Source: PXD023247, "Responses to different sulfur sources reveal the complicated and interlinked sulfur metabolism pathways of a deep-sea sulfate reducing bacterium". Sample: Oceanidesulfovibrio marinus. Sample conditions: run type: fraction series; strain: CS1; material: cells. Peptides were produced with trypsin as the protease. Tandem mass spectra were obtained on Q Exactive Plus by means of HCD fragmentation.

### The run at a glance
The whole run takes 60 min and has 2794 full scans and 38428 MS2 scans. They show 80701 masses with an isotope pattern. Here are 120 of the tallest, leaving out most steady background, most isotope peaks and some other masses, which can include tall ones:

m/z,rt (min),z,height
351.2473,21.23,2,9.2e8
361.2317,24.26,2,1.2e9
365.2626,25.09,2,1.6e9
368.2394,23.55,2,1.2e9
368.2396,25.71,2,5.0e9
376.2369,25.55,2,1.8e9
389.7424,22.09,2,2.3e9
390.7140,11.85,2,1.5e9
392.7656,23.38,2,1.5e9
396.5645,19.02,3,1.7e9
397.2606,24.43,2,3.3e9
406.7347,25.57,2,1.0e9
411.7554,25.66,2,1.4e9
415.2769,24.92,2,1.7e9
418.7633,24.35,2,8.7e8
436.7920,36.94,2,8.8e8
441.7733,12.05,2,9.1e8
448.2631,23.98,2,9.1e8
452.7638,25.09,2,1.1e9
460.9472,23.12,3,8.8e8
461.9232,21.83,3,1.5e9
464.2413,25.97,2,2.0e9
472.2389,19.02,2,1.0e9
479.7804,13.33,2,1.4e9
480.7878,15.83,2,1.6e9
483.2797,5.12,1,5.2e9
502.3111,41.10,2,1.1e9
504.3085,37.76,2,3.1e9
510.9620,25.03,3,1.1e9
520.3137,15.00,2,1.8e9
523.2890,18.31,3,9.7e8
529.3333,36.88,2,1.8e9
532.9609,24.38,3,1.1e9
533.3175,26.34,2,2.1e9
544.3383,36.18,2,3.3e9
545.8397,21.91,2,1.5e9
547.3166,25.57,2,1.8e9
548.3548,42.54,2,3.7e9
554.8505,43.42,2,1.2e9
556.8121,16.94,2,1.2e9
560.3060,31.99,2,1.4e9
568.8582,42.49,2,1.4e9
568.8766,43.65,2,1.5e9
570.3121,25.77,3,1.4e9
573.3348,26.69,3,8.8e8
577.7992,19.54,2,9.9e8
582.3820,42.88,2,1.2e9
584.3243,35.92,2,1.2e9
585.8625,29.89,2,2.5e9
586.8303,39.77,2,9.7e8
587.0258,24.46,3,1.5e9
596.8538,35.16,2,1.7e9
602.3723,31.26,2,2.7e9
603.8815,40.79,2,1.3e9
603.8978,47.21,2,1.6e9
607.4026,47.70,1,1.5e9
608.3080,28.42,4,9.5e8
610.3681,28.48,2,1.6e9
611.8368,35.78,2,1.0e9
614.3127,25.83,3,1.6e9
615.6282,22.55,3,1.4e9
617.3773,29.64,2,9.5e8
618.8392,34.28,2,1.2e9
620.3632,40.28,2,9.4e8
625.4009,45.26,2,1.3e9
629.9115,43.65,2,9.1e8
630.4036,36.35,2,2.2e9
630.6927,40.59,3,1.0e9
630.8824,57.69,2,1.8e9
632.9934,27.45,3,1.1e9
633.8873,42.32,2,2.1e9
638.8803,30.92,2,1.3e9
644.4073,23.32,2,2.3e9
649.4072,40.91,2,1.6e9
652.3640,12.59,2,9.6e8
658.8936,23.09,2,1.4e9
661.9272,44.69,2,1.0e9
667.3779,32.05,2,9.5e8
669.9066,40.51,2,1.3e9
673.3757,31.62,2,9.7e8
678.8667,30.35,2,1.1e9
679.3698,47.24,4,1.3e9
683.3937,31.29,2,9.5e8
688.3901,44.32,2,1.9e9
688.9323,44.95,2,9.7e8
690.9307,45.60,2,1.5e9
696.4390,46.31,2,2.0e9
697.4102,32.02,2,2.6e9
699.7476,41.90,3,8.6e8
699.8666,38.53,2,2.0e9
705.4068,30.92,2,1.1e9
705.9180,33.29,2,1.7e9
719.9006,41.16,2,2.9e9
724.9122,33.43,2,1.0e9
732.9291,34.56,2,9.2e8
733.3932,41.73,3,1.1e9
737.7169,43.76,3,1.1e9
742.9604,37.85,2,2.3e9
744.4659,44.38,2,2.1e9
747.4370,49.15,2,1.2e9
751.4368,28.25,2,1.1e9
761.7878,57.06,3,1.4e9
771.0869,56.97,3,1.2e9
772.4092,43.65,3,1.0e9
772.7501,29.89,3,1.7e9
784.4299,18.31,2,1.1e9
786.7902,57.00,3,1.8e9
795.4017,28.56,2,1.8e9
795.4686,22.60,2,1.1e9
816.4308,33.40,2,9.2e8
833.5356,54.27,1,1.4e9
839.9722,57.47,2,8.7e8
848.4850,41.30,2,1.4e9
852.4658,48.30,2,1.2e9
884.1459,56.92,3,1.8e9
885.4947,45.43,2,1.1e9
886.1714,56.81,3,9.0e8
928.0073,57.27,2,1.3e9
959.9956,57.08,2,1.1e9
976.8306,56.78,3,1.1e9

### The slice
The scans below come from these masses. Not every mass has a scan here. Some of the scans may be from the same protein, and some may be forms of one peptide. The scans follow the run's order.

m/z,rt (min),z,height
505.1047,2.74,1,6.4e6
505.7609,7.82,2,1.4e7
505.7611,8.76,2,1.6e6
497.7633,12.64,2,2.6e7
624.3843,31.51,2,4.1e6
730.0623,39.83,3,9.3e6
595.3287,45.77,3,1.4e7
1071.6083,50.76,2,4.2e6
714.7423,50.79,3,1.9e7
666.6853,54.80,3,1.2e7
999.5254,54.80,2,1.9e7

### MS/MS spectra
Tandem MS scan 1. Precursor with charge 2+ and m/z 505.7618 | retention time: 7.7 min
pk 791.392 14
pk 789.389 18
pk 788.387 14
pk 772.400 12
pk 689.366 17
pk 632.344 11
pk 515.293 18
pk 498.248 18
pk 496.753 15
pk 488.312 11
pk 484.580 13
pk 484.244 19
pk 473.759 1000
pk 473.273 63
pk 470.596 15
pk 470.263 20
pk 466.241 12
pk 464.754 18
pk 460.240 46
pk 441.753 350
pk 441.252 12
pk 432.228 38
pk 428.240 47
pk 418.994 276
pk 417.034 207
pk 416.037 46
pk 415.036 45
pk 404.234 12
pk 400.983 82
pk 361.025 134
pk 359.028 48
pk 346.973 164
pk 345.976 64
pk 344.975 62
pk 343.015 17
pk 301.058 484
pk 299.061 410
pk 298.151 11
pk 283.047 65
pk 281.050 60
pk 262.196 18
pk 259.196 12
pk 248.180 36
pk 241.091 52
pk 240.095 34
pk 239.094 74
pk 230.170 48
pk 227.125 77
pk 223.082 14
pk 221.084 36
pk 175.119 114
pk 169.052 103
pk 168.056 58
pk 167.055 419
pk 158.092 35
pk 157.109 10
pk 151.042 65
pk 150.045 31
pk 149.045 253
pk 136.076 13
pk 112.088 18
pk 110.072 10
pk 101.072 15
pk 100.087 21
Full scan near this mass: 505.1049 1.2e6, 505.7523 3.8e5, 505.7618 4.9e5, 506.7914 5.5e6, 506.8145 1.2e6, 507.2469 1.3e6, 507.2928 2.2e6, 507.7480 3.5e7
Peptide: [TMT6plex]-SDVTGM[Oxidation]R
Conf.: high
From: AAA family ATPase (DQK91_01660, A0A6P1ZLI4)
Peak labels: R-NH3 immonium 112.088, y1-H2O 157.109, y1-NH3 158.092, y1 175.119, tag ion 230.170, a2 404.234, b2 432.228, precursor-CH4SO++ 473.759, precursor-H2O++ 496.753, y5-CH4SO 515.293, b4 632.344, b5 689.366, b6-CH4SO 772.400

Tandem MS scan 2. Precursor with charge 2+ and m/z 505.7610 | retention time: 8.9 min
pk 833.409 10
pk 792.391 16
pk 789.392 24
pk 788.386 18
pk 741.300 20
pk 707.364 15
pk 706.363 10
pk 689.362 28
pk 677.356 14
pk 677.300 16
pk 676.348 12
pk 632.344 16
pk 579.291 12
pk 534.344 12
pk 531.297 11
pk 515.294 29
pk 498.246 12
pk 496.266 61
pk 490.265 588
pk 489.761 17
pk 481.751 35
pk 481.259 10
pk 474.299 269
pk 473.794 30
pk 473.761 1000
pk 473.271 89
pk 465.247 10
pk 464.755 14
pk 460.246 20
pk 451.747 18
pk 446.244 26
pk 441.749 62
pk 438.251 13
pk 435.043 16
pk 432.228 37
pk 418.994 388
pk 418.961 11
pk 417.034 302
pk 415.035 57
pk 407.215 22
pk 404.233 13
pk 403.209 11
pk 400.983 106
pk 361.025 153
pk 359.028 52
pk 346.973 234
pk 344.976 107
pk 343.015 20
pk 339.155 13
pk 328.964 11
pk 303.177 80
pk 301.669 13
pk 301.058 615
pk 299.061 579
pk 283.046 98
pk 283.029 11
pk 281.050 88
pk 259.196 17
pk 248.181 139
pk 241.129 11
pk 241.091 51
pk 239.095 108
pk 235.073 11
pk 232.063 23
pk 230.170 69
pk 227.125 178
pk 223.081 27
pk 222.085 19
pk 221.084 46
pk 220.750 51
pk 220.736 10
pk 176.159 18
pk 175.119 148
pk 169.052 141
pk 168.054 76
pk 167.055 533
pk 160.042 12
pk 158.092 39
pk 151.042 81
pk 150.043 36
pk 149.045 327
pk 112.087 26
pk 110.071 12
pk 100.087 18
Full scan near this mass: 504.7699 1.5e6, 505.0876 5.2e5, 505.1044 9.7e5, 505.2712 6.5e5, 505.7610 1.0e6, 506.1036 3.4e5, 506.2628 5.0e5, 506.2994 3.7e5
Same precursor as scan 1. Shared peaks include that scan's b2, b4, b5 and y1.
Peptide: [TMT6plex]-SDVTGM[Oxidation]R
Conf.: high
From: AAA family ATPase (DQK91_01660, A0A6P1ZLI4)
Peak labels: R-NH3 immonium 112.087, y1-NH3 158.092, y1 175.119, tag ion 230.170, a2 404.233, b2 432.228, precursor-CH4SO++ 473.761, y5-CH4SO 515.294, b3 531.297, y5 579.291, b4 632.344, b5 689.362

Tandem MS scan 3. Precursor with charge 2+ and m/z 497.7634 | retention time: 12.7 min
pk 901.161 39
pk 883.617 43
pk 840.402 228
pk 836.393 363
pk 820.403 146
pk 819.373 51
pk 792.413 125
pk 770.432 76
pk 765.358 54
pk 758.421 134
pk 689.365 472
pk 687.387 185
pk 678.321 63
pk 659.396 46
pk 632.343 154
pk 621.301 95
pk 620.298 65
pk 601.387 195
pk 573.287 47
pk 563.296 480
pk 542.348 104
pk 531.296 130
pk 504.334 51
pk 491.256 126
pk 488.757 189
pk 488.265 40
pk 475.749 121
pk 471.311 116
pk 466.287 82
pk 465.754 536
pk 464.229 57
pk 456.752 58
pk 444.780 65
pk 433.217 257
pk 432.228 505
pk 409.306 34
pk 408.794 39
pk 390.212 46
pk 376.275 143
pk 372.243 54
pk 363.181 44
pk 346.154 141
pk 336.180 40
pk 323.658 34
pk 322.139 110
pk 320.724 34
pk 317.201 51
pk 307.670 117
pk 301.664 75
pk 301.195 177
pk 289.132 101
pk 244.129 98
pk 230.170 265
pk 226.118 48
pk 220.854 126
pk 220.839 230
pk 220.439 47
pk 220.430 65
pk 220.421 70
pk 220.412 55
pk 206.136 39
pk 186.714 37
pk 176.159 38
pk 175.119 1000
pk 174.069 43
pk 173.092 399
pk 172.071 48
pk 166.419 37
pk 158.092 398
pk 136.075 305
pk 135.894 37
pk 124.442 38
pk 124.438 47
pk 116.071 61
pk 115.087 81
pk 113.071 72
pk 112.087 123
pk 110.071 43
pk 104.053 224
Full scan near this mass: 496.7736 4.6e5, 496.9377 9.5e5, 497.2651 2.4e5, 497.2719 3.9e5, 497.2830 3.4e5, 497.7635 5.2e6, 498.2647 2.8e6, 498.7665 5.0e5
Compared with scan 2, this peptide measures about 16.00 Da lighter. The peaks in common include that scan's b2, b3, b4, b5 and y1. Shifted by that mass: that scan's y5 to 563.296.
Peptide: [TMT6plex]-SDVTGMR
Conf.: very high
From: AAA family ATPase (DQK91_01660, A0A6P1ZLI4)
Peak labels: M immonium 104.053, R-NH3 immonium 112.087, y1-NH3 158.092, y1 175.119, tag ion 230.170, y2-NH3 289.132, b1 317.201, y3-NH3 346.154, y3 363.181, b2 432.228, y4 464.229, precursor-H2O++ 488.757, b3 531.296, y5 563.296, b4 632.343, y6 678.321, b5 689.365, a6 792.413, b6 820.403

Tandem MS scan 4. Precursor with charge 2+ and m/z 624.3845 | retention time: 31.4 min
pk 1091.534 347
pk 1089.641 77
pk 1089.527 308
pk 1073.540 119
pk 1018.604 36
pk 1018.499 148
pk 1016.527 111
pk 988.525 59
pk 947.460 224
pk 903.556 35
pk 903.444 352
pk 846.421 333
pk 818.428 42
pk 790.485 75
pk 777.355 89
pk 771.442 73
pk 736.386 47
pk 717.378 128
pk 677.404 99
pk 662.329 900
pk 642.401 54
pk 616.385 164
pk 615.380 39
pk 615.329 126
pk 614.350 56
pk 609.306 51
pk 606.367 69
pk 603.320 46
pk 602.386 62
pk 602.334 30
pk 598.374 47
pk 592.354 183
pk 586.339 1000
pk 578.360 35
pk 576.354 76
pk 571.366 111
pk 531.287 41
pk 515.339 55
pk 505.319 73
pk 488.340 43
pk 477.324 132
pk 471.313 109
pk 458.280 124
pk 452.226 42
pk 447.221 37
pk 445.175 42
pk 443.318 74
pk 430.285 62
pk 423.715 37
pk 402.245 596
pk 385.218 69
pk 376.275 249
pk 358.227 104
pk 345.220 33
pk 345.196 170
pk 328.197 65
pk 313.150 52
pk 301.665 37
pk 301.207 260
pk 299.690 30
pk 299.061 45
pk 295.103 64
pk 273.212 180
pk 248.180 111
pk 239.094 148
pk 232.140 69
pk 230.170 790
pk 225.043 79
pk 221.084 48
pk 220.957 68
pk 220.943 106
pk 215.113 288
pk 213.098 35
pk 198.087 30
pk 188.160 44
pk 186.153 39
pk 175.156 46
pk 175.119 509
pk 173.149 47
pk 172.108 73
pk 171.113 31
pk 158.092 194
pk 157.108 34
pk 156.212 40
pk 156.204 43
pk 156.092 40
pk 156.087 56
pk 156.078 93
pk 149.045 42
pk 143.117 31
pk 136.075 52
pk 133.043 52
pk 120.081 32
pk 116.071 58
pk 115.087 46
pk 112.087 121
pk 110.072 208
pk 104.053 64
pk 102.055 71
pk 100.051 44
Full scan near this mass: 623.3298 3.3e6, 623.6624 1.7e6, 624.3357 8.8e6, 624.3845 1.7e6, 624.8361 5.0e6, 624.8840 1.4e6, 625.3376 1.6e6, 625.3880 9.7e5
Peptide: [TMT6plex]-DILAETK[TMT6plex]
Conf.: high
From: YcaO domain-containing protein (E8L03_06430, A0ABX6NDA9)
Peak labels: E immonium 102.055, tag ion 230.170, b1 345.196, y1 376.275, a2 430.285, b2 458.280, y2 477.324, b3 571.366, y3 606.367, precursor-H2O++ 615.380, b4 642.401, y4 677.404, b5 771.442, y5 790.485
Likely also present: [TMT6plex]-AGLDMEGLGR (2+), giving y1 175.119, y2 232.140, b2 358.227, y4 402.245, b3 471.313, y5 531.287, b4 586.339, y6 662.329, b5 717.378, y7 777.355, b6 846.421, b7 903.444, y9 947.460, b8 1016.527

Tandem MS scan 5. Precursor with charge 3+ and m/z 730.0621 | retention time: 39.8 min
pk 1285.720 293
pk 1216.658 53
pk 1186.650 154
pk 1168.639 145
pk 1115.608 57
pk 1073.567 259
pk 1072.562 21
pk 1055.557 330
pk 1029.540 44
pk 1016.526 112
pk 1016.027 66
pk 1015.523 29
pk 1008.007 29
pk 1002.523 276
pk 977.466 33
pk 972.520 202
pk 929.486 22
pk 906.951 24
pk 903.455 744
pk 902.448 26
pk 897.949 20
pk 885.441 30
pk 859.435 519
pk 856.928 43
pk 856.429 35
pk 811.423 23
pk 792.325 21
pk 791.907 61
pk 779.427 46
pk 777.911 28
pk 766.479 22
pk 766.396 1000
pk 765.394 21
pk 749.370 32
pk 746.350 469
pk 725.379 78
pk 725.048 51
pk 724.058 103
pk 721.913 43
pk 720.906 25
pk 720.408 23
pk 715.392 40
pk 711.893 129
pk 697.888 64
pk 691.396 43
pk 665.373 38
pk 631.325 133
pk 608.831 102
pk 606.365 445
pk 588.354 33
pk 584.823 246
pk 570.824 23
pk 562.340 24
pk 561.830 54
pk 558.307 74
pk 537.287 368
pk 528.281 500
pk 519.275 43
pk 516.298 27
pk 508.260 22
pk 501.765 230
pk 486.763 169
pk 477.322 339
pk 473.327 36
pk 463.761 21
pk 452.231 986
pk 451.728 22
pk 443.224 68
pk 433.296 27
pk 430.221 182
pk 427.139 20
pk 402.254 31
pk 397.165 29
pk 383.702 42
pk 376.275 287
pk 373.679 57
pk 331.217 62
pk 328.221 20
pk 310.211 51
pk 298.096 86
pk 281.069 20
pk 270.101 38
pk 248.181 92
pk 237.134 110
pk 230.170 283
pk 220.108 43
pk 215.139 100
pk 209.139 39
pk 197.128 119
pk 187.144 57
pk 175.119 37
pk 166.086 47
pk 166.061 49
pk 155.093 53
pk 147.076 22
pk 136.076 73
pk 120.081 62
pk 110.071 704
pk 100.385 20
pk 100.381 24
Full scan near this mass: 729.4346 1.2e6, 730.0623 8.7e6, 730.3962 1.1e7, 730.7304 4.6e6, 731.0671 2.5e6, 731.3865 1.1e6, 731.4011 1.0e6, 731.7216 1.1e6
Peptide: [TMT6plex]-TANDDLLTIVHC[Carbamidomethyl]ETK[TMT6plex]
Conf.: very high
From: HpcH/HpaI aldolase/citrate lyase domain-containing protein (DQK91_15300, A0A6P1ZD32)
Peak labels: H immonium 110.071, internal LT-CO 187.144, internal LT-H2O 197.128, internal VH-CO 209.139, internal LT 215.139, tag ion 230.170, internal VH 237.134, internal HC[Carbamidomethyl]-CO 270.101, internal HC[Carbamidomethyl] 298.096, internal LLT-H2O 310.211, internal LLT 328.221, b1 331.217, y1 376.275, y4++ 383.702, internal VHC[Carbamidomethyl] 397.165, b2 402.254, internal HC[Carbamidomethyl]E 427.139, y5-H2O++ 443.224, y5++ 452.231, y2 477.322, y6++ 501.765, b3 516.298, y7++ 558.307, y3-H2O 588.354, y3 606.365, y8++ 608.831, b4 631.325, y9++ 665.373, b11++ 711.893, y10++ 721.913, precursor-H2O+++ 724.058, b5 746.350, y4-NH3 749.370, y4 766.396, y11++ 779.427, b12++ 791.907, b13++ 856.429, b13++ isotope 856.928, b6 859.435, y5-H2O 885.441, b14-H2O++ 897.949, y5 903.455, b14++ 906.951, y14++ 929.486, b7 972.520, y6 1002.523, b8-H2O 1055.557, b8 1073.567, y7 1115.608, b9-H2O 1168.639, b9 1186.650, y8 1216.658, b10 1285.720

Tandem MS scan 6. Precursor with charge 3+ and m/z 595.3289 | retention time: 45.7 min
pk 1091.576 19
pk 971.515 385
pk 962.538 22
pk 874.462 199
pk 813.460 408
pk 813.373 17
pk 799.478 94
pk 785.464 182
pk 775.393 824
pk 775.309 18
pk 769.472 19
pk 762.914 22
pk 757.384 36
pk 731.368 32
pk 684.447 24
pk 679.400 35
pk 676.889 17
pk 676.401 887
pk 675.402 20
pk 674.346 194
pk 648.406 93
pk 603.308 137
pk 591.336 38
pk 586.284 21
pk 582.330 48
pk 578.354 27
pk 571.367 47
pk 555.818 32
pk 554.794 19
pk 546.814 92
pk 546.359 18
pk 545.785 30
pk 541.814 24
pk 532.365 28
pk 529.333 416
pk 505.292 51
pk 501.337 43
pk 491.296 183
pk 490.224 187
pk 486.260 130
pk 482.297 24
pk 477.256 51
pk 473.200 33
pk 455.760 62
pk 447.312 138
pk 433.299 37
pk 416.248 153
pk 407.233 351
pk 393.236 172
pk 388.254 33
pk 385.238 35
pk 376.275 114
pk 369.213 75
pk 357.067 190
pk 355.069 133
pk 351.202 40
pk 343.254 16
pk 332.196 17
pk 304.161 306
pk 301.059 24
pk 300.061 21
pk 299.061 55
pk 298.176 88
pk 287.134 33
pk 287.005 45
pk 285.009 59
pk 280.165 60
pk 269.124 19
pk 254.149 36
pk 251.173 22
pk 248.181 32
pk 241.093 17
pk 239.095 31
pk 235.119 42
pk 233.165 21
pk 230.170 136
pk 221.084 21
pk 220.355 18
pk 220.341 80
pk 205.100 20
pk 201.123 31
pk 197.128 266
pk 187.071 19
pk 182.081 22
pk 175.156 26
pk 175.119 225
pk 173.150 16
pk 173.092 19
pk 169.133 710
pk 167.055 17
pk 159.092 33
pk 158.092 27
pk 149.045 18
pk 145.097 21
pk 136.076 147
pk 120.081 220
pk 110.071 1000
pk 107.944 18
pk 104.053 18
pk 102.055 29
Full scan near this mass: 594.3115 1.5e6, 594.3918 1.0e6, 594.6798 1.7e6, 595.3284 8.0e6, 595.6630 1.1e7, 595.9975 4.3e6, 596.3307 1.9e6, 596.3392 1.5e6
Peptide: [TMT6plex]-WLFHPVTALGEER
Conf.: very high
From: YcaO domain-containing protein (E8L03_06430, A0ABX6NDA9)
Peak labels: E immonium 102.055, H immonium 110.071, F immonium 120.081, internal TA-CO 145.097, y1-NH3 158.092, W immonium 159.092, internal PV-CO 169.133, internal TA 173.092, y1 175.119, internal GE 187.071, internal PV 197.128, internal VT 201.123, tag ion 230.170, internal HP 235.119, internal PVT-H2O 280.165, y2-NH3 287.134, internal PVT 298.176, y2 304.161, internal PVTA 369.213, a1 388.254, b4++ 407.233, b1 416.248, b5++ 455.760, y4-NH3 473.200, y9-H2O++ 477.256, internal PVTAL 482.297, y9++ 486.260, y4 490.224, a2 501.337, b6++ 505.292, b2 529.333, y10-H2O++ 545.785, b7-H2O++ 546.814, y10++ 554.794, b7++ 555.818, b8-H2O++ 582.330, y5-NH3 586.284, b8++ 591.336, y5 603.308, a3 648.406, y6 674.346, b3 676.401, y7-H2O 757.384, y7 775.393, a4 785.464, b4 813.460, y8 874.462, y9 971.515

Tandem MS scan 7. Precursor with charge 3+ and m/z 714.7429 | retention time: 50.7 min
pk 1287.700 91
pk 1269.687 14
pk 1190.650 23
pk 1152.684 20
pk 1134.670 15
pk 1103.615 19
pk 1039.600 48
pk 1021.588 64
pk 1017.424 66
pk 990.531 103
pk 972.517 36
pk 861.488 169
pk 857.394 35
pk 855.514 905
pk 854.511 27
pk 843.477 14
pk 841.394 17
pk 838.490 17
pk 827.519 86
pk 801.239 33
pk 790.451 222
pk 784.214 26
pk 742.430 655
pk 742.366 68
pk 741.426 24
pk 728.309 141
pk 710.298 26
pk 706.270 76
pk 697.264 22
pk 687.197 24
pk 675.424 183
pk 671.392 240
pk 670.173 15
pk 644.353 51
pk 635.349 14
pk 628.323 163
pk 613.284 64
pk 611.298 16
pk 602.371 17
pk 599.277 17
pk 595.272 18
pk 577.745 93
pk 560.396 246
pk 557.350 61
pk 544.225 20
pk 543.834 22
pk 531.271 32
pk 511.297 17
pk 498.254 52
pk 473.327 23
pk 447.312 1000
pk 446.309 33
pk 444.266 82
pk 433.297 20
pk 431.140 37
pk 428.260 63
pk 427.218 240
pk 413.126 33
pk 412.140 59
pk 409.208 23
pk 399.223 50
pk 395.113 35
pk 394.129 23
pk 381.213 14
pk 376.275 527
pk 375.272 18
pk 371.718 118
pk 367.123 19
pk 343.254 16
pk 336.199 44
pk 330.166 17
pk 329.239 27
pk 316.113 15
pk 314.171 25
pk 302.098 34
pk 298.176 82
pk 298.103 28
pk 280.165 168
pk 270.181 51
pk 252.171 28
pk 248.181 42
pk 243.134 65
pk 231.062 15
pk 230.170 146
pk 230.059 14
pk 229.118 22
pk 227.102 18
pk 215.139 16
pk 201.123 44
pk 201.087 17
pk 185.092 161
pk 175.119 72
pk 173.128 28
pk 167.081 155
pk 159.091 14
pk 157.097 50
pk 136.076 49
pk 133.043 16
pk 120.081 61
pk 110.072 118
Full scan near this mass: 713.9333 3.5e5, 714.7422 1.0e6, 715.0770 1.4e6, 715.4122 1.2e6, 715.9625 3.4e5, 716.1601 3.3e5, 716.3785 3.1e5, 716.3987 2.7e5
Peptide: [TMT6plex]-VDLNALPSIEADDIAK[TMT6plex]
Conf.: very high
From: YcaO domain-containing protein (E8L03_06430, A0ABX6NDA9)
Peak labels: internal PS-CO 157.097, internal PS-H2O 167.081, internal SI-CO 173.128, internal PS 185.092, internal EA 201.087, internal SI 201.123, internal IE-CO 215.139, internal DL 229.118, tag ion 230.170, internal DD 231.062, internal IE 243.134, internal LPS-H2O 280.165, internal EAD-H2O 298.103, internal LPS 298.176, internal ADD 302.098, internal IEA 314.171, internal EAD 316.113, b1 329.239, internal SIE 330.166, y1 376.275, internal PSIE 427.218, internal EADD 431.140, b2 444.266, y2 447.312, internal PSIEA 498.254, b3 557.350, y3 560.396, internal PSIEAD 613.284, y10-H2O++ 635.349, y10++ 644.353, b4 671.392, y4 675.424, b5 742.430, y5 790.451, a6 827.519, b6-NH3 838.490, y6-H2O 843.477, b6 855.514, y6 861.488, y7-H2O 972.517, y7 990.531, b8-H2O 1021.588, b8 1039.600, y8 1103.615, b9-H2O 1134.670, b9 1152.684, y9 1190.650, y10-H2O 1269.687, y10 1287.700

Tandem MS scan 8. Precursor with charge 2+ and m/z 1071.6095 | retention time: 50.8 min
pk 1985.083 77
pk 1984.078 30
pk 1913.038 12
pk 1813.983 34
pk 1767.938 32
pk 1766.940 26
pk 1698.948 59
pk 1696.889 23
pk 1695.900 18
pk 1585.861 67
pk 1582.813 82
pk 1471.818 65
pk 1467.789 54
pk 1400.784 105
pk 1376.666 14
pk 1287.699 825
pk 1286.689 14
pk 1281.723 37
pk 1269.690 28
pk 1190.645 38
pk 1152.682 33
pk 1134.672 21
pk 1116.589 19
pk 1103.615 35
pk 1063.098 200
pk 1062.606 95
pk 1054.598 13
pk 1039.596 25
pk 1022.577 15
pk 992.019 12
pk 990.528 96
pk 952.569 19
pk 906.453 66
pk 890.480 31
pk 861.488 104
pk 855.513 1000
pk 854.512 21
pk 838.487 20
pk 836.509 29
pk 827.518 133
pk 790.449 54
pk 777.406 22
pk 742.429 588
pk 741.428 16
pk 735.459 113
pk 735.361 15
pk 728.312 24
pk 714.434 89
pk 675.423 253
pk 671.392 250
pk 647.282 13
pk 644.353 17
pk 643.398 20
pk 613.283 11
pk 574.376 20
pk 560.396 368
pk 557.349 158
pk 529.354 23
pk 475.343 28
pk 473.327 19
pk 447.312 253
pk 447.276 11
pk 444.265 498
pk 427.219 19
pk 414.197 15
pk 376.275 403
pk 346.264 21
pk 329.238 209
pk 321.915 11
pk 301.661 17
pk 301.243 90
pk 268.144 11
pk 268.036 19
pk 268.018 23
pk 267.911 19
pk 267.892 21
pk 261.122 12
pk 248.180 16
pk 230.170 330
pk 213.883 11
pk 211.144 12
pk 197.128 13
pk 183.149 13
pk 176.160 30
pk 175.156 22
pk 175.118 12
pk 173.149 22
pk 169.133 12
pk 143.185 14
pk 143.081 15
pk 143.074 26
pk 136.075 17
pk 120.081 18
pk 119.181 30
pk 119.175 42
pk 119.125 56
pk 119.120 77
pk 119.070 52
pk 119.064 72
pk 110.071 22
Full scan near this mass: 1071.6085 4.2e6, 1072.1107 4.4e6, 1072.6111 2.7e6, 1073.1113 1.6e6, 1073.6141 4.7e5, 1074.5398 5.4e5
The same neutral mass as scan 7, in a different charge state and at about the same time. Shared peaks include that scan's y4, y5, y6, y7, y8, y9, y10 and y10++.
Peptide: [TMT6plex]-VDLNALPSIEADDIAK[TMT6plex]
Conf.: very high
From: YcaO domain-containing protein (E8L03_06430, A0ABX6NDA9)
Peak labels: internal LP-CO 183.149, internal LP 211.144, tag ion 230.170, a1 301.243, b1 329.238, y1 376.275, internal DLNA 414.197, internal PSIE 427.219, b2 444.265, y2 447.312, a3 529.354, b3 557.349, y3 560.396, internal PSIEAD 613.283, a4 643.398, y10++ 644.353, b4 671.392, y4 675.423, a5 714.434, b5 742.429, y5 790.449, a6 827.518, b6-NH3 838.487, b6 855.513, y6 861.488, b7 952.569, y7 990.528, b8-NH3 1022.577, b8 1039.596, precursor-H2O++ 1062.606, precursor-NH3++ 1063.098, y8 1103.615, b9-H2O 1134.672, b9 1152.682, y9 1190.645, y10-H2O 1269.690, b10 1281.723, y10 1287.699, y11 1400.784, b12 1467.789, y12 1471.818, b13 1582.813, y13 1585.861, b14 1695.900, b14 isotope 1696.889, y14 1698.948, b15 1766.940, b15 isotope 1767.938, y15 1813.983

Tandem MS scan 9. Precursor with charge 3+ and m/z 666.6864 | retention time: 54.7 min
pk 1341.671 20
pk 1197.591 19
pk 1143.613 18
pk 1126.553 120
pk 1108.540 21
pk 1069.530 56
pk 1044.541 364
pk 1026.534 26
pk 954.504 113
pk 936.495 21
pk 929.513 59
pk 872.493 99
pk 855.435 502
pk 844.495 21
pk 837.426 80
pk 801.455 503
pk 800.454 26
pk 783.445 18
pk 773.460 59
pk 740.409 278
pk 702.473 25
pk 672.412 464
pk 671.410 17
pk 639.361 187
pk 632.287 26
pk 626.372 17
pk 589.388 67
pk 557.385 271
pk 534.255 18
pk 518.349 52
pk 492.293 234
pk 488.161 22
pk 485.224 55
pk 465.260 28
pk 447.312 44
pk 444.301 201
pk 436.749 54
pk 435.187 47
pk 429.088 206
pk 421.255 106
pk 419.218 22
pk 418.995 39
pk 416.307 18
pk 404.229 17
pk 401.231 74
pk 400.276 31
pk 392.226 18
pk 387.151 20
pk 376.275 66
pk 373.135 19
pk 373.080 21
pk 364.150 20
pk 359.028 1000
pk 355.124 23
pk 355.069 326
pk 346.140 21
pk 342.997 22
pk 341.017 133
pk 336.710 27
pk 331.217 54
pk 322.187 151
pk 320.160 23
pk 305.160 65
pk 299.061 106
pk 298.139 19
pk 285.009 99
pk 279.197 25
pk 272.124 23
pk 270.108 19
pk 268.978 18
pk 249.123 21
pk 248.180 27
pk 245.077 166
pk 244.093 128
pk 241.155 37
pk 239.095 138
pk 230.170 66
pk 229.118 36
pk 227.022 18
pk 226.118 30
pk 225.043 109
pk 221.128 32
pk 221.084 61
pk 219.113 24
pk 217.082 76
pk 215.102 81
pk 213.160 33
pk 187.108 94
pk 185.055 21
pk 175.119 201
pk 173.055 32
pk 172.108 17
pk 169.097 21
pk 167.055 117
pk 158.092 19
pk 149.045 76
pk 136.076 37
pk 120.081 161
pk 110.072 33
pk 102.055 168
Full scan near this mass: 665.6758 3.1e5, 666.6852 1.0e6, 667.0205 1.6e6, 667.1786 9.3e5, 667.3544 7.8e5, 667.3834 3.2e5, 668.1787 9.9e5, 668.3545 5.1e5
Peptide: [TMT6plex]-TLLDEAGDVDTFAVFR
Conf.: very high
From: AAA family ATPase (DQK91_01660, A0A6P1ZLI4)
Peak labels: E immonium 102.055, F immonium 120.081, y1-NH3 158.092, internal GD 173.055, y1 175.119, internal DV-CO 187.108, internal DV 215.102, internal DT 217.082, internal FA 219.113, internal TF-CO 221.128, internal LD 229.118, tag ion 230.170, internal AGD 244.093, internal DE 245.077, internal TF 249.123, internal GDV 272.124, y2-NH3 305.160, internal TFA 320.160, y2 322.187, b1 331.217, internal DTF-H2O 346.140, internal DTF 364.150, internal DEAG 373.135, internal GDVD 387.151, y3-NH3 404.229, a2 416.307, y7-H2O++ 419.218, y3 421.255, internal DTFA 435.187, b2 444.301, y4 492.293, b3 557.385, y5 639.361, b4 672.412, y6 740.409, a5 773.460, b5-H2O 783.445, b5 801.455, y7-H2O 837.426, a6 844.495, y7 855.435, b6 872.493, b7 929.513, y8-H2O 936.495, y8 954.504, b8-H2O 1026.534, b8 1044.541, y9 1069.530, y10-H2O 1108.540, y10 1126.553, b9 1143.613, y11 1197.591, b11-H2O 1341.671

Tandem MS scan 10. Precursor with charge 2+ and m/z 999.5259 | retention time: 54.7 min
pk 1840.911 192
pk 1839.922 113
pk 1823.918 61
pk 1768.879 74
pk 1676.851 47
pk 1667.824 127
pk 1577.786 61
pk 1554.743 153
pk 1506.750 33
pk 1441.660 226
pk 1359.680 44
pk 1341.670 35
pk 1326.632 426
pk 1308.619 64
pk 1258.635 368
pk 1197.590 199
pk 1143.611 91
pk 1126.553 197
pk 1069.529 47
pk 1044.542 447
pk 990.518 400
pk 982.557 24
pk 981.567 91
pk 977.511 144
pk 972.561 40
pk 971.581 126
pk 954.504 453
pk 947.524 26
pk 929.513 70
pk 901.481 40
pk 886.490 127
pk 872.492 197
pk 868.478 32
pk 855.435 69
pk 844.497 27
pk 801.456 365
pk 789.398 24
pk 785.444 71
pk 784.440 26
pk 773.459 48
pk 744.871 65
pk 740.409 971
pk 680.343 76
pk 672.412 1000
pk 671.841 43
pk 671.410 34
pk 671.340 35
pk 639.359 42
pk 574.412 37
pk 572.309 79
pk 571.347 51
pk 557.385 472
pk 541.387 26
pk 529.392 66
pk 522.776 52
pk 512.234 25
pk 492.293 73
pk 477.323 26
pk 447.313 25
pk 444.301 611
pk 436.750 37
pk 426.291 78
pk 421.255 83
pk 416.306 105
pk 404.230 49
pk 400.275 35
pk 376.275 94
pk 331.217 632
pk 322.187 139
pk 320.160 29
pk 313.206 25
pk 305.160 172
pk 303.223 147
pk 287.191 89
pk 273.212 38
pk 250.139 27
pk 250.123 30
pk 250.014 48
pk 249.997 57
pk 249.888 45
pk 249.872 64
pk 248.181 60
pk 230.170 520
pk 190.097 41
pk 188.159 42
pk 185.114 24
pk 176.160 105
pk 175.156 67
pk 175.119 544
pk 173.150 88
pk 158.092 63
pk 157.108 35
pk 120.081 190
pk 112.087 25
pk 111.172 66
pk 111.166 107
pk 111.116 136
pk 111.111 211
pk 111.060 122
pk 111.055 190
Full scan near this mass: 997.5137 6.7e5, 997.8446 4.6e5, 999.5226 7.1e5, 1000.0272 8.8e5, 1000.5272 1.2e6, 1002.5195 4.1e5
Same neutral mass as scan 9, in a different charge state and at about the same time. The peaks in common include that scan's y4, y5, y6, y7, y8, y9, y10 and y11.
Peptide: [TMT6plex]-TLLDEAGDVDTFAVFR
Conf.: very high
From: AAA family ATPase (DQK91_01660, A0A6P1ZLI4)
Peak labels: R-NH3 immonium 112.087, F immonium 120.081, y1-H2O 157.108, y1-NH3 158.092, y1 175.119, tag ion 230.170, a1 303.223, y2-NH3 305.160, internal TFA 320.160, y2 322.187, b1 331.217, y3-NH3 404.230, a2 416.306, y3 421.255, b2-H2O 426.291, b2 444.301, y4 492.293, a3 529.392, b3 557.385, y5 639.359, b4 672.412, y6 740.409, a5 773.459, b5 801.456, a6 844.497, y7 855.435, b6 872.492, b7 929.513, y8 954.504, precursor-H2O++ 990.518, b8 1044.542, y9 1069.529, y10 1126.553, b9 1143.611, y11 1197.590, b10 1258.635, y12-H2O 1308.619, y12 1326.632, b11-H2O 1341.670, b11 1359.680, y13 1441.660, b12 1506.750, y14 1554.743, b13 1577.786, y15 1667.824, b14 1676.851, b15 1823.918

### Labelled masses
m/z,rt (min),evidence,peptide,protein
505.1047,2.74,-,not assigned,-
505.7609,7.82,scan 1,[TMT6plex]-SDVTGM[Oxidation]R,AAA family ATPase (A0A6P1ZLI4)
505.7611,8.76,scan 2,[TMT6plex]-SDVTGM[Oxidation]R,AAA family ATPase (A0A6P1ZLI4)
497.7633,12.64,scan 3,[TMT6plex]-SDVTGMR,AAA family ATPase (A0A6P1ZLI4)
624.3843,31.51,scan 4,[TMT6plex]-DILAETK[TMT6plex],YcaO domain-containing protein (A0ABX6NDA9)
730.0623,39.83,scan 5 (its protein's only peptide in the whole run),[TMT6plex]-TANDDLLTIVHC[Carbamidomethyl]ETK[TMT6plex],HpcH/HpaI aldolase/citrate lyase domain-containing protein (A0A6P1ZD32) (rests on one peptide)
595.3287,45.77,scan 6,[TMT6plex]-WLFHPVTALGEER,YcaO domain-containing protein (A0ABX6NDA9)
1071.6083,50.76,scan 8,[TMT6plex]-VDLNALPSIEADDIAK[TMT6plex],YcaO domain-containing protein (A0ABX6NDA9)
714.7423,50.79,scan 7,[TMT6plex]-VDLNALPSIEADDIAK[TMT6plex],YcaO domain-containing protein (A0ABX6NDA9)
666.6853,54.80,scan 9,[TMT6plex]-TLLDEAGDVDTFAVFR,AAA family ATPase (A0A6P1ZLI4)
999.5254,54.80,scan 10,[TMT6plex]-TLLDEAGDVDTFAVFR,AAA family ATPase (A0A6P1ZLI4)

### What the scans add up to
- Scans 1, 2, 3, 9 and 10: 2 peptides of AAA family ATPase (DQK91_01660, A0A6P1ZLI4). These scans cover residues 131-146 and 190-196 of its 416 residues.
- Scans 4, 6, 7 and 8: 3 peptides of YcaO domain-containing protein (E8L03_06430, A0ABX6NDA9). These scans cover residues 38-44, 154-166 and 331-346 of its 580 residues.